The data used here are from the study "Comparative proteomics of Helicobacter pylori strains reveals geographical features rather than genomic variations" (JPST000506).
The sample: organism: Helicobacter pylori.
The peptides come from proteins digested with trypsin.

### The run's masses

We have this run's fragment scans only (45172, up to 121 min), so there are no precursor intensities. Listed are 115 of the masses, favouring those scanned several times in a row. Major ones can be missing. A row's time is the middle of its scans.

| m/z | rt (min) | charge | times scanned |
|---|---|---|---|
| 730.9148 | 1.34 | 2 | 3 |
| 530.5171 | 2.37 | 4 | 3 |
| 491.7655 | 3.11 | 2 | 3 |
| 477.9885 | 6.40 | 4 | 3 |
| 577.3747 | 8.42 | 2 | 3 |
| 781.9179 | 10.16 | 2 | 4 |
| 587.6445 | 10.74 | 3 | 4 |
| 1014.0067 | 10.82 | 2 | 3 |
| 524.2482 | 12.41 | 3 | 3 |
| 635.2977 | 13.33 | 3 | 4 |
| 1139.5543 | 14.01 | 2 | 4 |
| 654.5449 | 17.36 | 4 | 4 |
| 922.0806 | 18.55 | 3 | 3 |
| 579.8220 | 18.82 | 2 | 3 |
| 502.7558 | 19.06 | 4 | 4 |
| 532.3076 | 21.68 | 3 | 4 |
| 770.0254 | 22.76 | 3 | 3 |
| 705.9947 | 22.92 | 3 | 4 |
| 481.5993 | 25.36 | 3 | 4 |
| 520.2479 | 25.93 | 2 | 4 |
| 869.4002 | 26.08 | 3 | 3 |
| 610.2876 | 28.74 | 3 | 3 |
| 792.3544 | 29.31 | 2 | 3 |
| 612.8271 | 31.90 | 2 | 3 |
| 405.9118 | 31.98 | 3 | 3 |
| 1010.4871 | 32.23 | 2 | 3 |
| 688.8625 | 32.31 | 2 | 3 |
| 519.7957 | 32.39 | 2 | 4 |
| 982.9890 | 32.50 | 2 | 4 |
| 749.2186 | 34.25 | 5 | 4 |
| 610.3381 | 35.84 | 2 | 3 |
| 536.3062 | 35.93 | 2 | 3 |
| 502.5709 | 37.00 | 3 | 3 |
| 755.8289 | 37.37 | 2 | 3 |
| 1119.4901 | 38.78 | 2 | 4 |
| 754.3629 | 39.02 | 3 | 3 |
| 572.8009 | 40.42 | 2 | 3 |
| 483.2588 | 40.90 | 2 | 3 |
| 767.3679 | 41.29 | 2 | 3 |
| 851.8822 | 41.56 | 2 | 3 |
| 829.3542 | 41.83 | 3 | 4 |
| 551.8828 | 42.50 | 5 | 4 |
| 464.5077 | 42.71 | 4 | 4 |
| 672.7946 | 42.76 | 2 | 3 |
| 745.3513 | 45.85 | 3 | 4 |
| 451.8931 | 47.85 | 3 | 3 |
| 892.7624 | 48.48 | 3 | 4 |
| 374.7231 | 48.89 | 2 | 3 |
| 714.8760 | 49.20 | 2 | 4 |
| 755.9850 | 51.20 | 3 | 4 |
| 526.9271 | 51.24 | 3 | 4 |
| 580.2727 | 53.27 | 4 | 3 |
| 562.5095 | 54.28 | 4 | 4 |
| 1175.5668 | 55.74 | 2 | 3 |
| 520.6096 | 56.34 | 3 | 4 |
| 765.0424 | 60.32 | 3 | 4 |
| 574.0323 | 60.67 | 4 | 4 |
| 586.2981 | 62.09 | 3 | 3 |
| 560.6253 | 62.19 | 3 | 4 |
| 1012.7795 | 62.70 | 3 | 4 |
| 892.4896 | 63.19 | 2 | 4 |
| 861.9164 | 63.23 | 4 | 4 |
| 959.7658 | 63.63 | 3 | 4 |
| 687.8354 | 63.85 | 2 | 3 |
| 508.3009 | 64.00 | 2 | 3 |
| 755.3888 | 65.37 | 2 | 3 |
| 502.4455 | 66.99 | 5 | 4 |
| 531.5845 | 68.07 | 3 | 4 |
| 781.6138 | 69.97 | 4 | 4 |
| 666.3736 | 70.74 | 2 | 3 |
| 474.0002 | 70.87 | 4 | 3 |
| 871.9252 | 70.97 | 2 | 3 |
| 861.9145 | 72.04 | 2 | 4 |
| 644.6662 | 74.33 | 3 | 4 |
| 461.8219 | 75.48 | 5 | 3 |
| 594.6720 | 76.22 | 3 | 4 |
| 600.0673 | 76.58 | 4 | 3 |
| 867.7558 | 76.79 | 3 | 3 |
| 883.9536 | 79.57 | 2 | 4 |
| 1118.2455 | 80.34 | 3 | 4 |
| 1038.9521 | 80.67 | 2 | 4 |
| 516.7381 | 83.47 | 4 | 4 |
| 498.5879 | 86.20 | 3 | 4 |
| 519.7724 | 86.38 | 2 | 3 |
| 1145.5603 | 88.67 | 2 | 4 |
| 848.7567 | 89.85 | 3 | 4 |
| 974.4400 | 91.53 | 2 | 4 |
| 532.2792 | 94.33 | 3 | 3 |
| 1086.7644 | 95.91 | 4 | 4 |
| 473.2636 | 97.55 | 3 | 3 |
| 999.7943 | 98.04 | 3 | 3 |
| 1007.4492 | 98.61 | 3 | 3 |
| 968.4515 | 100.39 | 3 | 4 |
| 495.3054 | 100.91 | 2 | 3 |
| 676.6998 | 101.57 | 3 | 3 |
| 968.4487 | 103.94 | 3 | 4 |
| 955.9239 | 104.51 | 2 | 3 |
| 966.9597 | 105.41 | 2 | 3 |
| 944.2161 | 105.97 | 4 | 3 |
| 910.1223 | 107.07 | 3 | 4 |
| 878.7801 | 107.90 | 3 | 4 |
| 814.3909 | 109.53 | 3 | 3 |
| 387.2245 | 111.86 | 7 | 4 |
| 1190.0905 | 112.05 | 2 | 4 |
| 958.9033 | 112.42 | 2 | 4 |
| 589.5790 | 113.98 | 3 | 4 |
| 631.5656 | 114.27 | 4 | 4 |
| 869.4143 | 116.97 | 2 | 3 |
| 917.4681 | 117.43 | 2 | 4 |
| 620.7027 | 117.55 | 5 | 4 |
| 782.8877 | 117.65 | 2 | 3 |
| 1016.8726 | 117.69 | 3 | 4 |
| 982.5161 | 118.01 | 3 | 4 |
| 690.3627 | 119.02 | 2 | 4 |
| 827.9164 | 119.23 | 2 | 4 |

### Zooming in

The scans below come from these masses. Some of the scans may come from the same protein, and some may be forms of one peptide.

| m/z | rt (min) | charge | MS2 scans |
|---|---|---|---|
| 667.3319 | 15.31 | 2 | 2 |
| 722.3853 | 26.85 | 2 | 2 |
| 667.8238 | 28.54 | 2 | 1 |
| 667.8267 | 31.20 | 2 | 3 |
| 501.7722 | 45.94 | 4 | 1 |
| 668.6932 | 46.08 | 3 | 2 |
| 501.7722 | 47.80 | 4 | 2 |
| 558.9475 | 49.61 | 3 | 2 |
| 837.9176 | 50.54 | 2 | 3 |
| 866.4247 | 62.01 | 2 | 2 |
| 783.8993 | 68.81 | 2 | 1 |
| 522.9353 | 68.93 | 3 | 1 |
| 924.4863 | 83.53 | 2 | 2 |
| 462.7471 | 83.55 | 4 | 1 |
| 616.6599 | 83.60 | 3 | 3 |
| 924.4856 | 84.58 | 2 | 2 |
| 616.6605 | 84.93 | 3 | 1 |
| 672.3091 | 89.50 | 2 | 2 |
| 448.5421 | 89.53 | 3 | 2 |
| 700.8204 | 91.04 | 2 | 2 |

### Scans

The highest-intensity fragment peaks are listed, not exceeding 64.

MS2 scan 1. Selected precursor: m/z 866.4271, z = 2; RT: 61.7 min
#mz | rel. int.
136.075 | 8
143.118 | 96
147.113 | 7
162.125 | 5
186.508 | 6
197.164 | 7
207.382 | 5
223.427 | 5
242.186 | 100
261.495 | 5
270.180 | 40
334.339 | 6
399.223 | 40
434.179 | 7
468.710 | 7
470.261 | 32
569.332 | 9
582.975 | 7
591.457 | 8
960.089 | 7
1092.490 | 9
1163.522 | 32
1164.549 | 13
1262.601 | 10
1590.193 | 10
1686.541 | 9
Fragment matches:
147.113	y(1)
1092.490	y(9)
1163.522	y(10)
1262.601	y(11)
270.180	b(2)
399.223	b(3)
470.261	b(4)
569.332	b(5)
143.118	a(1)
242.186	a(2)
Hits:
1. [+57.0215]-LVEAVAEQDEALMEK, probability 35%
Source protein: Elongation factor G (fusA, P56002), if the peptide is right

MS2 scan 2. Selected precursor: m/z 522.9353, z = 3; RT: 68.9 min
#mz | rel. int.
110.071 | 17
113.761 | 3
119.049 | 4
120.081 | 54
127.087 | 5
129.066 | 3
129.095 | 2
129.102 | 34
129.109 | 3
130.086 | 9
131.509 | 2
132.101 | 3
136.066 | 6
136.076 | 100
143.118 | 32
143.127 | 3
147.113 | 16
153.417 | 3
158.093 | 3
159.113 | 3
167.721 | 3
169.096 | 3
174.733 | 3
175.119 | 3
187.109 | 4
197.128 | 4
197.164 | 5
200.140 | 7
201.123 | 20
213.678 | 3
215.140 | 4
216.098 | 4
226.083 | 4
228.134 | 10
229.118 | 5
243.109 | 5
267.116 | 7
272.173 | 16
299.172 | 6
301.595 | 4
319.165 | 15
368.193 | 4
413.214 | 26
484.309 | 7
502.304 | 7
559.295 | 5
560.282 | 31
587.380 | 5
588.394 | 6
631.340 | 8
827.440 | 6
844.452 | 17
Fragment matches:
147.113	y(1)
502.304	y(4)
631.340	y(5)
844.452	y(7)
228.134	b(2)
299.172	b(3)
413.214	b(4)
560.282	b(5)
129.102	y(1)-H2O
130.086	y(1)-NH3
143.118	a(1)
200.140	a(2)
129.066	internal GA
201.123	internal VE-CO
229.118	internal VE
243.109	internal NQ
120.081	F immonium
136.076	Y immonium
Hits:
1. [+57.0215]-IGANFYNVENQIK, probability 75%
Source protein: Elongation factor G (fusA, P56002), if the peptide is right

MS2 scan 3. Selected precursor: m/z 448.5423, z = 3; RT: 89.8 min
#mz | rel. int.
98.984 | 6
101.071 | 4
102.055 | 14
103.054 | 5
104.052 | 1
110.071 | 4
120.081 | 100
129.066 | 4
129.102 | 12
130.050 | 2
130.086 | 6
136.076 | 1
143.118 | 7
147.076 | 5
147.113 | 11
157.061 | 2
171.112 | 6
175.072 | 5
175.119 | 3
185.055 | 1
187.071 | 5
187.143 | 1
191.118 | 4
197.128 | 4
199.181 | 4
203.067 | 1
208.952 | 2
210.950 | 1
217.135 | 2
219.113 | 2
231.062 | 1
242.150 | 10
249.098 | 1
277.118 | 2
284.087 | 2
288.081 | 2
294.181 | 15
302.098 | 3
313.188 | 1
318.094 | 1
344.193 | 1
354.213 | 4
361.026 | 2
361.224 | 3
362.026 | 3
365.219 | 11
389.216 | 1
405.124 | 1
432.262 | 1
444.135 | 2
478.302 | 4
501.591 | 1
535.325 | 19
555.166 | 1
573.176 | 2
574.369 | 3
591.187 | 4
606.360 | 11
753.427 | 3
Fragment matches:
147.113	y(1)
294.181	y(2)
365.219	y(3)
478.302	y(4)
535.325	y(5)
606.360	y(6)
753.427	y(7)
175.072	b(2)
405.124	b(4)
591.187	b(6)
129.102	y(1)-H2O
130.086	y(1)-NH3
157.061	b(2)-H2O
444.135	b(5)-H2O
573.176	b(6)-H2O
147.076	a(2)
101.071	internal AG-CO
129.066	internal AG
143.118	internal GL-CO
171.112	internal GL
185.055	internal SD-H2O
187.071	internal GE
191.118	internal FA-CO
203.067	internal SD
219.113	internal FA
231.062	internal DD
242.150	internal AGL
277.118	internal EF
284.087	internal DGE-H2O
288.081	internal DDG
302.098	internal DGE
313.188	internal AGLA
318.094	internal SDD
389.216	internal FAGL
102.055	E immonium
120.081	F immonium
Hits:
1. SSDDGEFAGLAFK, probability 99%
Source protein: Elongation factor G (fusA, P56002)

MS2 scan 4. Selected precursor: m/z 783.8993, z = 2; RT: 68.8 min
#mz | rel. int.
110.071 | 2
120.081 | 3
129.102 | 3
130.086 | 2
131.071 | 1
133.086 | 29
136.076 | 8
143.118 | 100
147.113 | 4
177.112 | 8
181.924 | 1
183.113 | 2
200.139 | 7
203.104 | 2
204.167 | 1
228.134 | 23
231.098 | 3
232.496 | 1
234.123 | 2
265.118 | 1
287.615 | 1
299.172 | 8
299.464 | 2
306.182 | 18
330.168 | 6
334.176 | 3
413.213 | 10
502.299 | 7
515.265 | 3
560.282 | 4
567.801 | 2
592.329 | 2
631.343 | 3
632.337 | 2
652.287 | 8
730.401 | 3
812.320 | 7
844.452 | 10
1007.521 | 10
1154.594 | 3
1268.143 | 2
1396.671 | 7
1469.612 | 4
Fragment matches:
147.113	y(1)
502.299	y(4)
631.343	y(5)
730.401	y(6)
844.452	y(7)
1007.521	y(8)
1154.594	y(9)
1396.671	y(12)
228.134	b(2)
299.172	b(3)
413.213	b(4)
560.282	b(5)
129.102	y(1)-H2O
130.086	y(1)-NH3
143.118	a(1)
200.139	a(2)
120.081	F immonium
136.076	Y immonium
Hits:
1. [+57.0215]-IGANFYNVENQIK, probability 85%
Source protein: Elongation factor G (fusA, P56002)

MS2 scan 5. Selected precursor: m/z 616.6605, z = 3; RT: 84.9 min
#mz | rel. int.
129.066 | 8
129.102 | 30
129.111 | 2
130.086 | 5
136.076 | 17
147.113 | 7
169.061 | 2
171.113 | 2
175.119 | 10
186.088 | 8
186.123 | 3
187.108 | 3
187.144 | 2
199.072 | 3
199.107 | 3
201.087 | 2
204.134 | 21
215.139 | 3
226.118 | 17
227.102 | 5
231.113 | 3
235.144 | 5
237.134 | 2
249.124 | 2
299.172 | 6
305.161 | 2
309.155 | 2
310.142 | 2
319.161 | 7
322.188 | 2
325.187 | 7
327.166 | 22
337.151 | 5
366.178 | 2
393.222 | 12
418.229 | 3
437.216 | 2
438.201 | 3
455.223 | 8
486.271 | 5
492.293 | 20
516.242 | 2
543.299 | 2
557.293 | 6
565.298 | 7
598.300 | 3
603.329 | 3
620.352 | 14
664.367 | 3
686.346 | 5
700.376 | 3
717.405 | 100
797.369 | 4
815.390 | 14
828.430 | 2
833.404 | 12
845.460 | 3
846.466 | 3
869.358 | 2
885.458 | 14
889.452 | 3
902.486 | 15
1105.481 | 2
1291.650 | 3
Fragment matches:
175.119	y(1)
322.188	y(2)
393.222	y(3)
492.293	y(4)
620.352	y(5)
717.405	y(6)
845.460	y(7)
902.486	y(8)
833.404	b(7)
305.161	y(2)-NH3
603.329	y(5)-NH3
700.376	y(6)-NH3
828.430	y(7)-NH3
885.458	y(8)-NH3
486.271	b(4)-H2O
686.346	b(6)-H2O
815.390	b(7)-H2O
249.124	a(2)
171.113	internal IG
186.088	internal GQ
201.087	internal EA
226.118	internal QP
299.172	internal IGQ
325.187	internal PQV
846.466	y(7)+i
Hits:
1. EFKVEAEIGQPQVAFR, probability 99%
Source protein: Elongation factor G (fusA, P56002)

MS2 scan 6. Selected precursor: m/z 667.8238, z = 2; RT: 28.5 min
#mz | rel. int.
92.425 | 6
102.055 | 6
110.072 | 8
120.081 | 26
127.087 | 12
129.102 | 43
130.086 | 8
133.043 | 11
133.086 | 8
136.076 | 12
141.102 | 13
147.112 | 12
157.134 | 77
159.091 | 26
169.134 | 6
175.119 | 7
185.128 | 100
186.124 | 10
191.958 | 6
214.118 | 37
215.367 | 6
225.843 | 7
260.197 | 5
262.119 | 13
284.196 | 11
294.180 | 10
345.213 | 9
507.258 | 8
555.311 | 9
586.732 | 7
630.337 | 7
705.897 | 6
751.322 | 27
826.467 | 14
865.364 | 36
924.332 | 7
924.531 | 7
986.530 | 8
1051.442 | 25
Fragment matches:
147.112	y(1)
507.258	y(5)
751.322	y(7)
865.364	y(8)
1051.442	y(9)
185.128	b(2)
284.196	b(3)
129.102	y(1)-H2O
130.086	y(1)-NH3
157.134	a(2)
102.055	E immonium
159.091	W immonium
Hits:
1. AIVWNN[+0.9840]ETMGAK, probability 90%
Source protein: Elongation factor G (fusA, P56002)

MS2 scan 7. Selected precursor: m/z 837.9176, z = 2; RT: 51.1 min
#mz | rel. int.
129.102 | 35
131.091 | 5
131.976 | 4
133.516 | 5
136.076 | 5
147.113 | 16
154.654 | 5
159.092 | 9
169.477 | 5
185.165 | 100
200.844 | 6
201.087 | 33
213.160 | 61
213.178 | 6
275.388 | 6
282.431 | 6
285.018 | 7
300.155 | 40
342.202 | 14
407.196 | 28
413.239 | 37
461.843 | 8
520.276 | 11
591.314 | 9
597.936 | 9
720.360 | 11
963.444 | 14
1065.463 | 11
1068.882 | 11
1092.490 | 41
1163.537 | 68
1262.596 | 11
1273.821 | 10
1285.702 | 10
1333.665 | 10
Fragment matches:
147.113	y(1)
407.196	y(3)
520.276	y(4)
591.314	y(5)
720.360	y(6)
963.444	y(8)
1092.490	y(9)
1262.596	y(11)
213.160	b(2)
342.202	b(3)
413.239	b(4)
129.102	y(1)-H2O
185.165	a(2)
201.087	internal EA
300.155	internal VEA
Hits:
1. LVEAVAEQDEALMEK, probability 99%
Source protein: Elongation factor G (fusA, P56002)

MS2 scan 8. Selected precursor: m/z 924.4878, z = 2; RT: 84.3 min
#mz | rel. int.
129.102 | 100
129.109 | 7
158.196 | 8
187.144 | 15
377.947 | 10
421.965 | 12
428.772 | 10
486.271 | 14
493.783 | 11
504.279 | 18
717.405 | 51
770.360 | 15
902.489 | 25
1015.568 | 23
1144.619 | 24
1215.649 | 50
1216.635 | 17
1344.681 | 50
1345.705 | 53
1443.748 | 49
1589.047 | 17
Fragment matches:
717.405	y(6)
902.489	y(8)
1015.568	y(9)
1144.619	y(10)
1215.649	y(11)
1344.681	y(12)
1443.748	y(13)
504.279	b(4)
486.271	b(4)-H2O
Hits:
1. EFKVEAEIGQPQVAFR, probability 90%
Source protein: Elongation factor G (fusA, P56002)

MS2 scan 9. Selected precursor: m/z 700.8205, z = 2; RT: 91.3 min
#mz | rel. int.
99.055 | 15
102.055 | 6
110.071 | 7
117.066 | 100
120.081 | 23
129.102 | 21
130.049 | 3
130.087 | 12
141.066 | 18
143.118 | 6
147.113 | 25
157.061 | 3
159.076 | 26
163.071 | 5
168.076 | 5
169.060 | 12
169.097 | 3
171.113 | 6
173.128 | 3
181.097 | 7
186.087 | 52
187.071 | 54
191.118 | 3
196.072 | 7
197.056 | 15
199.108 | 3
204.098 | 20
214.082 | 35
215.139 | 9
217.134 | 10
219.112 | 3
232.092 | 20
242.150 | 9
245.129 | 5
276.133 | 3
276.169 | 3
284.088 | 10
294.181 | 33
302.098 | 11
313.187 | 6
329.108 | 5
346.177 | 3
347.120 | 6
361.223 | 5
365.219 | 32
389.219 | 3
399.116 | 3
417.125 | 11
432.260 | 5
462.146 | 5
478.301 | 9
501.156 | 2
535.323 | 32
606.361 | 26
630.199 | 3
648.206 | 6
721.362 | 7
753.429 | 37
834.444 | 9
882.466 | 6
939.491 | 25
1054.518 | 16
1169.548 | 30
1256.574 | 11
Compared with scan 3, this peptide measures about 57.02 Da heavier. The peaks in common include that scan's y(1), y(2), y(3), y(4), y(5), y(6) and y(7). Moved by the same mass: that scan's b(2) to 232.092, b(4) to 462.146, b(6) to 648.206.
Fragment matches:
147.113	y(1)
294.181	y(2)
365.219	y(3)
478.301	y(4)
535.323	y(5)
606.361	y(6)
753.429	y(7)
882.466	y(8)
939.491	y(9)
1054.518	y(10)
1169.548	y(11)
1256.574	y(12)
232.092	b(2)
347.120	b(3)
462.146	b(4)
648.206	b(6)
129.102	y(1)-H2O
130.087	y(1)-NH3
276.169	y(2)-H2O
214.082	b(2)-H2O
329.108	b(3)-H2O
501.156	b(5)-H2O
630.199	b(6)-H2O
117.066	a(1)
204.098	a(2)
143.118	internal GL-CO
159.076	internal GE-CO
169.060	internal GE-H2O
171.113	internal GL
187.071	internal GE
191.118	internal FA-CO
219.112	internal FA
242.150	internal AGL
276.133	internal FAG
284.088	internal DGE-H2O
302.098	internal DGE
313.187	internal AGLA
389.219	internal FAGL
417.125	internal DDGE
102.055	E immonium
120.081	F immonium
Hits:
1. [+57.0215]-SSDDGEFAGLAFK, probability 85%
Source protein: Elongation factor G (fusA, P56002)

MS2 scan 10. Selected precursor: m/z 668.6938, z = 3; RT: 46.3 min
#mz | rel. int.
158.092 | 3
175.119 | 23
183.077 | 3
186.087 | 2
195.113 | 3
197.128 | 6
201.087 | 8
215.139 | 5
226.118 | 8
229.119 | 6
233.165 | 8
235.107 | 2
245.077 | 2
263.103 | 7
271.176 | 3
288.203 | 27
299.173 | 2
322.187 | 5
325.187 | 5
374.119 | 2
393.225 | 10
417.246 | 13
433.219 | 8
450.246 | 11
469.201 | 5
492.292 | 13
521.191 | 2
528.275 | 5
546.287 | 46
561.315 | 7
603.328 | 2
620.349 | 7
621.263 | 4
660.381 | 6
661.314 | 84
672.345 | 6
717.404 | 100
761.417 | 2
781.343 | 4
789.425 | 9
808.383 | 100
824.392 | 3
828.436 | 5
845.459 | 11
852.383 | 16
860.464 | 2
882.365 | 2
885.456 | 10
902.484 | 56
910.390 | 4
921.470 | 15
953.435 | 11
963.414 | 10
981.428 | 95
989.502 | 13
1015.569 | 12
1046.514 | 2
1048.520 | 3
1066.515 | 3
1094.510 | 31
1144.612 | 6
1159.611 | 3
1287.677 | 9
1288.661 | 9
Relative to scan 8, this peptide measures about 156.10 Da heavier. Recurring here: that scan's y(6), y(8), y(9) and y(10). Moved by the same mass: scan 8's b(4) to 660.381 (b(5) here).
Fragment matches:
175.119	y(1)
322.187	y(2)
393.225	y(3)
492.292	y(4)
620.349	y(5)
717.404	y(6)
845.459	y(7)
902.484	y(8)
1015.569	y(9)
1144.612	y(10)
433.219	b(3)
561.315	b(4)
660.381	b(5)
789.425	b(6)
860.464	b(7)
989.502	b(8)
1159.611	b(10)
1287.677	b(11)
158.092	y(1)-NH3
603.328	y(5)-NH3
828.436	y(7)-NH3
885.456	y(8)-NH3
299.173	internal IGQ
325.187	internal PQV
Hits:
1. REFKVEAEIGQPQVAFR, probability 99%
Source protein: Elongation factor G (fusA, P56002)

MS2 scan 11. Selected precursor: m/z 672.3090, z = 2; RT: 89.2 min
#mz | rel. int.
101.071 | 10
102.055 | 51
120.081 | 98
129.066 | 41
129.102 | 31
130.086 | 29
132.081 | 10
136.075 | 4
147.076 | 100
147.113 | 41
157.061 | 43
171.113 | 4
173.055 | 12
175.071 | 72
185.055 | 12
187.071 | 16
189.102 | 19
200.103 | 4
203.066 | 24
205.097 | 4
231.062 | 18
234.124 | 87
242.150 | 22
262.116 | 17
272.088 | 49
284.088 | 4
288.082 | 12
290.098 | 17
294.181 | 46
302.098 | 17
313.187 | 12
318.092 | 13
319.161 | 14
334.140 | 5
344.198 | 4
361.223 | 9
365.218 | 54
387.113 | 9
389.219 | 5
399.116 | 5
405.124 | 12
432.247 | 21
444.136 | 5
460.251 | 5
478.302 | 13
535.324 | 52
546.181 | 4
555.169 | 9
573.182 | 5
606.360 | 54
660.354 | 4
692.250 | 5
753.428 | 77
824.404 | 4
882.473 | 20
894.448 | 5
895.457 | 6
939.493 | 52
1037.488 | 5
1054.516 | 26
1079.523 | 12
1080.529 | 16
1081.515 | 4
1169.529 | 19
The same neutral mass as scan 3, in a different charge state. Recurring here: scan 3's b(4), y(1), y(2), y(3), y(4), y(5), y(6) and y(7).
Fragment matches:
147.113	y(1)
294.181	y(2)
365.218	y(3)
478.302	y(4)
535.324	y(5)
606.360	y(6)
753.428	y(7)
882.473	y(8)
939.493	y(9)
1054.516	y(10)
175.071	b(2)
290.098	b(3)
405.124	b(4)
129.102	y(1)-H2O
130.086	y(1)-NH3
1037.488	y(10)-NH3
157.061	b(2)-H2O
272.088	b(3)-H2O
387.113	b(4)-H2O
444.136	b(5)-H2O
573.182	b(6)-H2O
147.076	a(2)
101.071	internal AG-CO
129.066	internal AG
171.113	internal GL
173.055	internal DG
185.055	internal SD-H2O
187.071	internal GE
203.066	internal SD
231.062	internal DD
242.150	internal AGL
284.088	internal DGE-H2O
288.082	internal DDG
302.098	internal DGE
313.187	internal AGLA
318.092	internal SDD
334.140	internal GEF
389.219	internal FAGL
102.055	E immonium
120.081	F immonium
Hits:
1. SSDDGEFAGLAFK, probability 99%
Source protein: Elongation factor G (fusA, P56002)

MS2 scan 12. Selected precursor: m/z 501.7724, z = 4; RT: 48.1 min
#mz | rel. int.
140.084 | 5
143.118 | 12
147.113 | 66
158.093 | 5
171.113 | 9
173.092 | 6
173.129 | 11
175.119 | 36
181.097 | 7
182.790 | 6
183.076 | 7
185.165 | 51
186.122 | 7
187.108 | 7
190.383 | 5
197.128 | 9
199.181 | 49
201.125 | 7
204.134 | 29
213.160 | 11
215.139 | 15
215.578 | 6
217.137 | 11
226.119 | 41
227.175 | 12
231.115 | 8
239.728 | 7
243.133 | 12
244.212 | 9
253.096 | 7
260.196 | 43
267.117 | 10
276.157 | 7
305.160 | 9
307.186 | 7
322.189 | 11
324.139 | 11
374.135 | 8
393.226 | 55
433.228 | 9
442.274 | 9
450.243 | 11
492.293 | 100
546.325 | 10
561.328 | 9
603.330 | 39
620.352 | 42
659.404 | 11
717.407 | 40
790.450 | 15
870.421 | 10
Same neutral mass as scan 10, at another charge, but 2 min later. Shared peaks include scan 10's b(3), y(1), y(2), y(3), y(4), y(5) and y(6).
Fragment matches:
175.119	y(1)
322.189	y(2)
393.226	y(3)
492.293	y(4)
620.352	y(5)
717.407	y(6)
433.228	b(3)
158.093	y(1)-NH3
305.160	y(2)-NH3
603.330	y(5)-NH3
Hits:
1. REFKVEAEIGQPQVAFR, probability 90%
Source protein: Elongation factor G (fusA, P56002)

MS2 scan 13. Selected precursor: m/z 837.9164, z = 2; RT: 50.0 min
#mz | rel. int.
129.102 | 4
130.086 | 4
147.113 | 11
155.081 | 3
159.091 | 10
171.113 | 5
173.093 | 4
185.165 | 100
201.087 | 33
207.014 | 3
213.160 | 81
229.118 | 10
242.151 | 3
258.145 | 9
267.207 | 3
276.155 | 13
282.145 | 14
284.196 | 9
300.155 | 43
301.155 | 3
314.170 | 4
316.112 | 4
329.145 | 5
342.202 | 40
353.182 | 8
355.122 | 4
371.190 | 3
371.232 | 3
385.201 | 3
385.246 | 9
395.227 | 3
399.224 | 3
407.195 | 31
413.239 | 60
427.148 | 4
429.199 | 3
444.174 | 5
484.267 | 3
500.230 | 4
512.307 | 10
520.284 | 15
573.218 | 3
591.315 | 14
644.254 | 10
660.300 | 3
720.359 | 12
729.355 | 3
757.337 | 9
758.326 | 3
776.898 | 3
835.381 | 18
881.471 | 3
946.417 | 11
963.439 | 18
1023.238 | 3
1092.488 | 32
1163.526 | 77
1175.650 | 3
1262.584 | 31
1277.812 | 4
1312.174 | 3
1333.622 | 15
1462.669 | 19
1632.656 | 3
Same precursor as scan 7. The peaks in common include that scan's y(1), y(3), y(4), y(5), y(6), y(8), y(9) and y(11).
Fragment matches:
147.113	y(1)
276.155	y(2)
407.195	y(3)
520.284	y(4)
591.315	y(5)
720.359	y(6)
835.381	y(7)
963.439	y(8)
1092.488	y(9)
1163.526	y(10)
1262.584	y(11)
1333.622	y(12)
1462.669	y(13)
213.160	b(2)
342.202	b(3)
413.239	b(4)
512.307	b(5)
129.102	y(1)-H2O
130.086	y(1)-NH3
258.145	y(2)-H2O
946.417	y(8)-NH3
395.227	b(4)-H2O
185.165	a(2)
385.246	a(4)
171.113	internal AV
173.093	internal EA-CO
201.087	internal EA
229.118	internal VE
242.151	internal AVA
282.145	internal VEA-H2O
300.155	internal VEA
314.170	internal EAL
316.112	internal DEA
329.145	internal AEQ
371.190	internal EAVA
399.224	internal VEAV
429.199	internal DEAL
444.174	internal AEQD
Hits:
1. LVEAVAEQDEALMEK, probability 99%
Source protein: Elongation factor G (fusA, P56002)

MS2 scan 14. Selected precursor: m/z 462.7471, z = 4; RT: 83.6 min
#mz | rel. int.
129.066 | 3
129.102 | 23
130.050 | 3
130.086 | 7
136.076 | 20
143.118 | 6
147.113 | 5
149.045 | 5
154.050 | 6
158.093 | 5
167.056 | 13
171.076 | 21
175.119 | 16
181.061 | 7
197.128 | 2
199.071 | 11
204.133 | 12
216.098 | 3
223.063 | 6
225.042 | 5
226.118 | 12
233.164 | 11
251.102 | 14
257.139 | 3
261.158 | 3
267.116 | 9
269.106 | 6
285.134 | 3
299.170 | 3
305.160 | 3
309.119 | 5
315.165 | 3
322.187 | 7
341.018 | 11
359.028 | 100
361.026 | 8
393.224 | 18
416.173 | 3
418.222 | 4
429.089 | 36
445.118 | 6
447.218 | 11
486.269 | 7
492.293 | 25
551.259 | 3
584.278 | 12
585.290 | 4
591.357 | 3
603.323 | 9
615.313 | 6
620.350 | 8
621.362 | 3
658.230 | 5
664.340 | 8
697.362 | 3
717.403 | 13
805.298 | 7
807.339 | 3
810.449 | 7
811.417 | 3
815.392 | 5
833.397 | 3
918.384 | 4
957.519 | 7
Same neutral mass as scan 5, at another charge. Shared peaks include that scan's b(7), y(1), y(2), y(3), y(4), y(5) and y(6).
Fragment matches:
175.119	y(1)
322.187	y(2)
393.224	y(3)
492.293	y(4)
620.350	y(5)
717.403	y(6)
833.397	b(7)
158.093	y(1)-NH3
305.160	y(2)-NH3
603.323	y(5)-NH3
664.340	y(12)-NH3^2
486.269	b(4)-H2O
615.313	b(5)-H2O
815.392	b(7)-H2O
299.170	internal IGQ
Hits:
1. EFKVEAEIGQPQVAFR, probability 90%
Source protein: Elongation factor G (fusA, P56002)
Another precursor seems to contribute: ESQDYMHFLLHNEGK (4+, m/z 462.72): y(1) 147.113, y(2) 204.133, y(4) 447.218, y(5) 584.278, y(6) 697.362, y(7) 810.449, y(8) 957.519

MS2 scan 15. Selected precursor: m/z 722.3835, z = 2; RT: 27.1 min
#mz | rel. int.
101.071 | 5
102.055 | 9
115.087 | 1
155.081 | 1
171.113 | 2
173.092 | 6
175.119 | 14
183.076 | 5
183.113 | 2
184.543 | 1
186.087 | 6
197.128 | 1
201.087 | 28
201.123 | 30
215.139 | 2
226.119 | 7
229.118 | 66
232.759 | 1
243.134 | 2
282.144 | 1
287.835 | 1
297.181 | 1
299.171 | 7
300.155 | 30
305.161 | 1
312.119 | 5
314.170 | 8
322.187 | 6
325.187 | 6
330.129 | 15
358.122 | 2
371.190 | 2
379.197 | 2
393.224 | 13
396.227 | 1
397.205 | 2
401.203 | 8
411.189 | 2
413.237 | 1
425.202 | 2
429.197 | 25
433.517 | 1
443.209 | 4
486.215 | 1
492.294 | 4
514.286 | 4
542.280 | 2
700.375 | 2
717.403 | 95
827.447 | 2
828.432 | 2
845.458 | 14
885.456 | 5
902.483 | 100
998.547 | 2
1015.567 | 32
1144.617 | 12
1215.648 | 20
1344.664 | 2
Relative to scan 14, this peptide measures about 404.21 Da lighter. Shared peaks include that scan's y(1), y(2), y(3), y(4) and y(6). Shifted by that mass: that scan's b(7) to 429.197 (b(4) here).
Fragment matches:
175.119	y(1)
322.187	y(2)
393.224	y(3)
492.294	y(4)
717.403	y(6)
845.458	y(7)
902.483	y(8)
1015.567	y(9)
1144.617	y(10)
1215.648	y(11)
229.118	b(2)
300.155	b(3)
429.197	b(4)
542.280	b(5)
305.161	y(2)-NH3
700.375	y(6)-NH3
828.432	y(7)-NH3
885.456	y(8)-NH3
998.547	y(9)-NH3
282.144	b(3)-H2O
411.189	b(4)-H2O
201.123	a(2)
401.203	a(4)
514.286	a(5)
171.113	internal IG
173.092	internal EA-CO
183.076	internal EA-H2O
186.087	internal GQ
201.087	internal EA
215.139	internal EI-CO
226.119	internal QP
243.134	internal EI
299.171	internal IGQ
312.119	internal EAE-H2O
314.170	internal AEI
325.187	internal PQV
330.129	internal EAE
371.190	internal AEIG
396.227	internal IGQP
101.071	Q immonium
102.055	E immonium
Hits:
1. VEAEIGQPQVAFR, probability 99%
Source protein: Elongation factor G (fusA, P56002)

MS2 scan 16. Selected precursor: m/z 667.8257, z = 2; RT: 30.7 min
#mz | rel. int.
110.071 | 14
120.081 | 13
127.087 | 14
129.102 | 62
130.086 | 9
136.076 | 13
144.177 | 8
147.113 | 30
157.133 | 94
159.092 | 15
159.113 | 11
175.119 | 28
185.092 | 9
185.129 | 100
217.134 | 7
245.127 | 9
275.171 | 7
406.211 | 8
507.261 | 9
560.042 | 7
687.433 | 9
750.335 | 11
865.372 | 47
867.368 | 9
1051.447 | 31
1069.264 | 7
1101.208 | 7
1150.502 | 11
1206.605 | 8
The same precursor as scan 6, but 2 min later. A modification may sit on another residue here, which would move the fragments between the two sites. Recurring here: that scan's b(2), y(1), y(5), y(8) and y(9).
Fragment matches:
147.113	y(1)
275.171	y(3)
406.211	y(4)
507.261	y(5)
750.335	y(7)
865.372	y(8)
1051.447	y(9)
185.129	b(2)
129.102	y(1)-H2O
130.086	y(1)-NH3
157.133	a(2)
159.092	W immonium
Hits:
1. AIVWN[+0.9840]NETMGAK, probability 85%
2. AIVWNN[+0.9840]ETMGAK, probability 15%
The site of the modification is ambiguous.
Source protein: Elongation factor G (fusA, P56002)

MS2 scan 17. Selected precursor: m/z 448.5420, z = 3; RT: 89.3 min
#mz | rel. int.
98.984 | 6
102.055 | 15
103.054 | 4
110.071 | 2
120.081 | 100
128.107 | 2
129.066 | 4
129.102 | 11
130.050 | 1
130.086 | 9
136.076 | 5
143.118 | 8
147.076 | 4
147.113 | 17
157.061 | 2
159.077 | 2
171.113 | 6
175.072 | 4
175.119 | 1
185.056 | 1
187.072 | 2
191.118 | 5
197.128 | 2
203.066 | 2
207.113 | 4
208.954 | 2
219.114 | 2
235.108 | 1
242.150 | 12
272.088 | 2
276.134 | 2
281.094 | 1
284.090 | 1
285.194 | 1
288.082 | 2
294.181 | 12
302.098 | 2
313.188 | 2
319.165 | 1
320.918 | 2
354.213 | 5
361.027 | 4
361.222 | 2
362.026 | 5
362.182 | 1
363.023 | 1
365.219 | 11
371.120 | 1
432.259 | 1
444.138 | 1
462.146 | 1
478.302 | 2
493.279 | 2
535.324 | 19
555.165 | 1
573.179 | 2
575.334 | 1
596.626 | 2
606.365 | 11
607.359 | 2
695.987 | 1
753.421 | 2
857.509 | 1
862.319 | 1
Same neutral mass as scan 11, at another charge and at about the same time. Recurring here: scan 11's b(2), y(1), y(2), y(3), y(4), y(5), y(6) and y(7).
Fragment matches:
147.113	y(1)
294.181	y(2)
365.219	y(3)
478.302	y(4)
535.324	y(5)
606.365	y(6)
753.421	y(7)
175.072	b(2)
462.146	b(5)
129.102	y(1)-H2O
130.086	y(1)-NH3
157.061	b(2)-H2O
272.088	b(3)-H2O
444.138	b(5)-H2O
573.179	b(6)-H2O
147.076	a(2)
129.066	internal AG
143.118	internal GL-CO
159.077	internal GE-CO
171.113	internal GL
185.056	internal SD-H2O
187.072	internal GE
191.118	internal FA-CO
203.066	internal SD
219.114	internal FA
242.150	internal AGL
276.134	internal FAG
288.082	internal DDG
302.098	internal DGE
313.188	internal AGLA
102.055	E immonium
120.081	F immonium
Hits:
1. SSDDGEFAGLAFK, probability 99%
Source protein: Elongation factor G (fusA, P56002)

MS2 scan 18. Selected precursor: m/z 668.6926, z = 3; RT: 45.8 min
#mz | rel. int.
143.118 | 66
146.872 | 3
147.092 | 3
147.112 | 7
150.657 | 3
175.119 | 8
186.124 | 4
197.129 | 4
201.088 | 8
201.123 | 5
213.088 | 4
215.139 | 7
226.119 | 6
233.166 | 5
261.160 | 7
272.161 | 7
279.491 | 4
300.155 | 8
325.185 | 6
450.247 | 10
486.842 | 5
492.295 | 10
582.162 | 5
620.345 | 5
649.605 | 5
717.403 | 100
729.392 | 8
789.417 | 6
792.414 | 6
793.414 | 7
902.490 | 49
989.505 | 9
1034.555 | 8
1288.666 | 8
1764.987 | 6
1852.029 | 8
The same precursor as scan 10. Shared peaks include that scan's b(6), b(8), y(1), y(4), y(5), y(6) and y(8).
Fragment matches:
175.119	y(1)
492.295	y(4)
620.345	y(5)
717.403	y(6)
902.490	y(8)
789.417	b(6)
989.505	b(8)
272.161	b(4)-H2O^2
201.088	internal EA
226.119	internal QP
300.155	internal VEA
325.185	internal PQV
Hits:
1. REFKVEAEIGQPQVAFR, probability 90%
Source protein: Elongation factor G (fusA, P56002)

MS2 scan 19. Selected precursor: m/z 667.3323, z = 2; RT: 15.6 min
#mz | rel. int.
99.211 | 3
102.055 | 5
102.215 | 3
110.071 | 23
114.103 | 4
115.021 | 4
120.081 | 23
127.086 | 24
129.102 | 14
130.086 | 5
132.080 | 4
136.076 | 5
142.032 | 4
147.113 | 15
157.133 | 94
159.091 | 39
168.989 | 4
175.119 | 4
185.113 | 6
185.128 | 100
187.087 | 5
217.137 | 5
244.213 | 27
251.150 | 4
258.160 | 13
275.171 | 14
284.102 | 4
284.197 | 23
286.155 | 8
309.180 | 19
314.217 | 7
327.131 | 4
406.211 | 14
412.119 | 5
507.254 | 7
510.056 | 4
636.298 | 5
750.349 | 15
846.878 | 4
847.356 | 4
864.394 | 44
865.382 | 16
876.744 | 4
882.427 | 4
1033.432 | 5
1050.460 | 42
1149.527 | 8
Against scan 6, the neutral mass is about 0.98 Da lighter. Recurring here: that scan's b(2), b(3), y(1) and y(5). Shifted by that mass: that scan's y(7) to 750.349, y(8) to 864.394, y(9) to 1050.460.
Fragment matches:
147.113	y(1)
275.171	y(3)
406.211	y(4)
507.254	y(5)
636.298	y(6)
750.349	y(7)
864.394	y(8)
1050.460	y(9)
1149.527	y(10)
185.128	b(2)
284.197	b(3)
129.102	y(1)-H2O
130.086	y(1)-NH3
847.356	y(8)-NH3
1033.432	y(9)-NH3
157.133	a(2)
258.160	internal VW-CO
286.155	internal VW
102.055	E immonium
159.091	W immonium
Hits:
1. AIVWNNETMGAK, probability 99%
Source protein: Elongation factor G (fusA, P56002)

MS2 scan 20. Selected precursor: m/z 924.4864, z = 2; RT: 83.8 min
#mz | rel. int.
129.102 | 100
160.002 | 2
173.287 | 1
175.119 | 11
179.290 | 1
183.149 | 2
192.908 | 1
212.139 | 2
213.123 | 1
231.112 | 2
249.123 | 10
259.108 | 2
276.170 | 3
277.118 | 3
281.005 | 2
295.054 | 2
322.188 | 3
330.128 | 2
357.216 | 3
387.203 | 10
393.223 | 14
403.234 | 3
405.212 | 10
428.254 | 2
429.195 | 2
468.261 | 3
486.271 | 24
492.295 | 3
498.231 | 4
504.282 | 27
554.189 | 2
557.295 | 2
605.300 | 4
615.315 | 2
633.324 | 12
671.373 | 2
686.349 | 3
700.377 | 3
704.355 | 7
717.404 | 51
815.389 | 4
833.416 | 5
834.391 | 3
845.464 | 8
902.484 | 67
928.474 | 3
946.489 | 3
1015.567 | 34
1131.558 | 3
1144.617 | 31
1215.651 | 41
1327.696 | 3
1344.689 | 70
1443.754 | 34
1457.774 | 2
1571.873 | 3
The same neutral mass as scan 14, in a different charge state and at about the same time. Recurring here: scan 14's b(7), y(1), y(2), y(3), y(4) and y(6).
Fragment matches:
175.119	y(1)
322.188	y(2)
393.223	y(3)
492.295	y(4)
717.404	y(6)
845.464	y(7)
902.484	y(8)
1015.567	y(9)
1144.617	y(10)
1215.651	y(11)
1344.689	y(12)
1443.754	y(13)
1571.873	y(14)
277.118	b(2)
405.212	b(3)
504.282	b(4)
633.324	b(5)
704.355	b(6)
833.416	b(7)
946.489	b(8)
1131.558	b(10)
700.377	y(6)-NH3
259.108	b(2)-H2O
387.203	b(3)-H2O
486.271	b(4)-H2O
615.315	b(5)-H2O
686.349	b(6)-H2O
815.389	b(7)-H2O
928.474	b(8)-H2O
249.123	a(2)
276.170	internal FK
330.128	internal EAE
357.216	internal KVE
429.195	internal VEAE
Hits:
1. EFKVEAEIGQPQVAFR, probability 99%
Source protein: Elongation factor G (fusA, P56002)

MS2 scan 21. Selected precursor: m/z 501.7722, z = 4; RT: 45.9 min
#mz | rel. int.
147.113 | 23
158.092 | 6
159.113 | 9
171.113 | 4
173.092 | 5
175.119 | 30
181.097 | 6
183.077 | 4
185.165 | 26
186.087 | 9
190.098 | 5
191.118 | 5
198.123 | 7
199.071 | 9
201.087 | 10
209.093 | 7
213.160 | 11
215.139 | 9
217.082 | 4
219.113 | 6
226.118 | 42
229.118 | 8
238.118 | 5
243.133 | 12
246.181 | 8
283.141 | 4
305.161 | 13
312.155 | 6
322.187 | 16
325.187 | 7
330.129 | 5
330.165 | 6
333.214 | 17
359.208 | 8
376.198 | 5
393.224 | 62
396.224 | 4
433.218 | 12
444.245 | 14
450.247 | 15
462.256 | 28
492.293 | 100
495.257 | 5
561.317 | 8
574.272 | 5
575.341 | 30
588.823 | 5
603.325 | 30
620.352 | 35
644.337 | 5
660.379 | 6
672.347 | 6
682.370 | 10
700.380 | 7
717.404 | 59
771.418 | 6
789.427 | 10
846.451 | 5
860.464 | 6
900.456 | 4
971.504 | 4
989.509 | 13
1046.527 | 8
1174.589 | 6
Same neutral mass as scan 10, in a different charge state and at about the same time. Recurring here: that scan's b(7), b(8), y(1), y(2), y(3), y(4), y(5) and y(6).
Fragment matches:
175.119	y(1)
322.187	y(2)
393.224	y(3)
492.293	y(4)
620.352	y(5)
717.404	y(6)
359.208	y(6)^2
433.218	b(3)
561.317	b(4)
660.379	b(5)
789.427	b(6)
860.464	b(7)
989.509	b(8)
495.257	b(8)^2
644.337	b(11)^2
158.092	y(1)-NH3
305.161	y(2)-NH3
376.198	y(3)-NH3
603.325	y(5)-NH3
700.380	y(6)-NH3
771.418	b(6)-H2O
971.504	b(8)-H2O
171.113	internal IG
173.092	internal EA-CO
183.077	internal EA-H2O
186.087	internal GQ
191.118	internal AF-CO
198.123	internal QP-CO
201.087	internal EA
215.139	internal EI-CO
219.113	internal AF
226.118	internal QP
229.118	internal VE
243.133	internal EI
283.141	internal GQP
325.187	internal PQV
330.129	internal EAE
396.224	internal IGQP
Hits:
1. REFKVEAEIGQPQVAFR, probability 99%
Source protein: Elongation factor G (fusA, P56002)

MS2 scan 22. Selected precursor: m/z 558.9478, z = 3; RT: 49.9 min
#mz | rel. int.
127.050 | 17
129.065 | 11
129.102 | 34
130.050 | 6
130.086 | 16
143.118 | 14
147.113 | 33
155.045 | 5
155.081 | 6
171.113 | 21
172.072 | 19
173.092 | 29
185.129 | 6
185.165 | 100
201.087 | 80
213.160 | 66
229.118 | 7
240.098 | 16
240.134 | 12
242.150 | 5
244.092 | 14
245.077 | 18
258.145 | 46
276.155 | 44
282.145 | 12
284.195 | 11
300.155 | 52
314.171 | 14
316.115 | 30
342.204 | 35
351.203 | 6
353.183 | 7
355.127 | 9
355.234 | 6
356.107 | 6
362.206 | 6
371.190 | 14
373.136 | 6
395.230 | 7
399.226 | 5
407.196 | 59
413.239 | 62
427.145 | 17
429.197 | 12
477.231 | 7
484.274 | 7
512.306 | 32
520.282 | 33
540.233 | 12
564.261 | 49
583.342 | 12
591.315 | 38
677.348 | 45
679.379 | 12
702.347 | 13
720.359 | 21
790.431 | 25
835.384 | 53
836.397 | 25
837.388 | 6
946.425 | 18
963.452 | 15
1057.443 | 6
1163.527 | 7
The same neutral mass as scan 7, in a different charge state. The peaks in common include that scan's b(3), b(4), y(1), y(3), y(4), y(5), y(6) and y(8).
Fragment matches:
147.113	y(1)
276.155	y(2)
407.196	y(3)
520.282	y(4)
591.315	y(5)
720.359	y(6)
835.384	y(7)
963.452	y(8)
1163.527	y(10)
213.160	b(2)
342.204	b(3)
413.239	b(4)
512.306	b(5)
583.342	b(6)
129.102	y(1)-H2O
130.086	y(1)-NH3
258.145	y(2)-H2O
702.347	y(6)-H2O
946.425	y(8)-NH3
395.230	b(4)-H2O
185.165	a(2)
143.118	internal AV-CO
171.113	internal AV
173.092	internal EA-CO
185.129	internal AL
201.087	internal EA
229.118	internal VE
242.150	internal AVA
244.092	internal QD
245.077	internal DE
282.145	internal VEA-H2O
300.155	internal VEA
314.171	internal EAL
316.115	internal DEA
355.127	internal EQD-H2O
371.190	internal EAVA
373.136	internal EQD
399.226	internal VEAV
429.197	internal DEAL
Hits:
1. LVEAVAEQDEALMEK, probability 99%
Source protein: Elongation factor G (fusA, P56002)

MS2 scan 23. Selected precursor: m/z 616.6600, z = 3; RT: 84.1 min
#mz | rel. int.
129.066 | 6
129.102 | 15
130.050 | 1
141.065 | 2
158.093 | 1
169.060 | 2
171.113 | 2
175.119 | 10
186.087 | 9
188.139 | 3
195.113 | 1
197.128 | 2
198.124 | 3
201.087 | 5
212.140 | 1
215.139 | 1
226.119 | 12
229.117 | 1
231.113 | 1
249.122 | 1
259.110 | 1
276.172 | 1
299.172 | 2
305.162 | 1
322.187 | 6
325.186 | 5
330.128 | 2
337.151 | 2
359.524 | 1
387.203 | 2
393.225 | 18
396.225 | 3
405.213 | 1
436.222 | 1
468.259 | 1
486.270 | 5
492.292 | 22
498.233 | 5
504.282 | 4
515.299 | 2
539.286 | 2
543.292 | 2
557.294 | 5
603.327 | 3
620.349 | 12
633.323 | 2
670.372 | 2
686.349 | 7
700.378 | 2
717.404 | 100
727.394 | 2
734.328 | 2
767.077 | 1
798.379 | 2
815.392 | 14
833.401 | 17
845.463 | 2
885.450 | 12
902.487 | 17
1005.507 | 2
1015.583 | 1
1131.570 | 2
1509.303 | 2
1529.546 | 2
The same neutral mass as scan 20, in a different charge state and at about the same time. Shared peaks include scan 20's b(10), y(1), y(2), y(3), y(4), y(6), y(7) and y(8).
Fragment matches:
175.119	y(1)
322.187	y(2)
393.225	y(3)
492.292	y(4)
620.349	y(5)
717.404	y(6)
845.463	y(7)
902.487	y(8)
405.213	b(3)
504.282	b(4)
633.323	b(5)
833.401	b(7)
1131.570	b(10)
158.093	y(1)-NH3
305.162	y(2)-NH3
603.327	y(5)-NH3
700.378	y(6)-NH3
885.450	y(8)-NH3
259.110	b(2)-H2O
387.203	b(3)-H2O
486.270	b(4)-H2O
686.349	b(6)-H2O
815.392	b(7)-H2O
249.122	a(2)
171.113	internal IG
186.087	internal GQ
198.124	internal QP-CO
201.087	internal EA
226.119	internal QP
229.117	internal VE
276.172	internal FK
299.172	internal IGQ
325.186	internal PQV
330.128	internal EAE
396.225	internal IGQP
543.292	internal PQVAF
Hits:
1. EFKVEAEIGQPQVAFR, probability 99%
Source protein: Elongation factor G (fusA, P56002)

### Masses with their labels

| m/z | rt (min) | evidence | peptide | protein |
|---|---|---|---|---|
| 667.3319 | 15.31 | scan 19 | AIVWNNETMGAK | fusA |
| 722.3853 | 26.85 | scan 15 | VEAEIGQPQVAFR | fusA |
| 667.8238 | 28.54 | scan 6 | AIVWNN[+0.9840]ETMGAK | fusA |
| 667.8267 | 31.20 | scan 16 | AIVWN[+0.9840]NETMGAK (site uncertain) | fusA |
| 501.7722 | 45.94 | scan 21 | REFKVEAEIGQPQVAFR | fusA |
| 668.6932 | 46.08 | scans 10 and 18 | REFKVEAEIGQPQVAFR | fusA |
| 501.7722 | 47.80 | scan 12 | REFKVEAEIGQPQVAFR | fusA |
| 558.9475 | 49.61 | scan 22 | LVEAVAEQDEALMEK | fusA |
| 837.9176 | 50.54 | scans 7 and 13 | LVEAVAEQDEALMEK | fusA |
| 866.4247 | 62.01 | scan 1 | [+57.0215]-LVEAVAEQDEALMEK (only a guess) | fusA, if the peptide is right |
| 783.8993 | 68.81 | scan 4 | [+57.0215]-IGANFYNVENQIK | fusA |
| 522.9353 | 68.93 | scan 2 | [+57.0215]-IGANFYNVENQIK (uncertain) | fusA, if the peptide is right |
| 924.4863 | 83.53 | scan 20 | EFKVEAEIGQPQVAFR | fusA |
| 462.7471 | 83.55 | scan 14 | EFKVEAEIGQPQVAFR | fusA |
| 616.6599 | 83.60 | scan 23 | EFKVEAEIGQPQVAFR | fusA |
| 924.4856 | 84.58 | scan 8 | EFKVEAEIGQPQVAFR | fusA |
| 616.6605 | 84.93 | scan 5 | EFKVEAEIGQPQVAFR | fusA |
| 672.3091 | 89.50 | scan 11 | SSDDGEFAGLAFK | fusA |
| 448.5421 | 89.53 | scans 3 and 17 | SSDDGEFAGLAFK | fusA |
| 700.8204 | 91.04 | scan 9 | [+57.0215]-SSDDGEFAGLAFK | fusA |

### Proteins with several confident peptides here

- Scans 3, 4, 5, 6, 7, 8, 9, 10, 11, 12, 13, 14, 15, 16, 17, 18, 19, 20, 21, 22 and 23: 7 peptides of Elongation factor G (fusA, P56002). These scans cover residues 140-152, 183-194, 215-229, 303-315 and 467-483 of its 692 residues. Scans 1 and 2 may belong here too.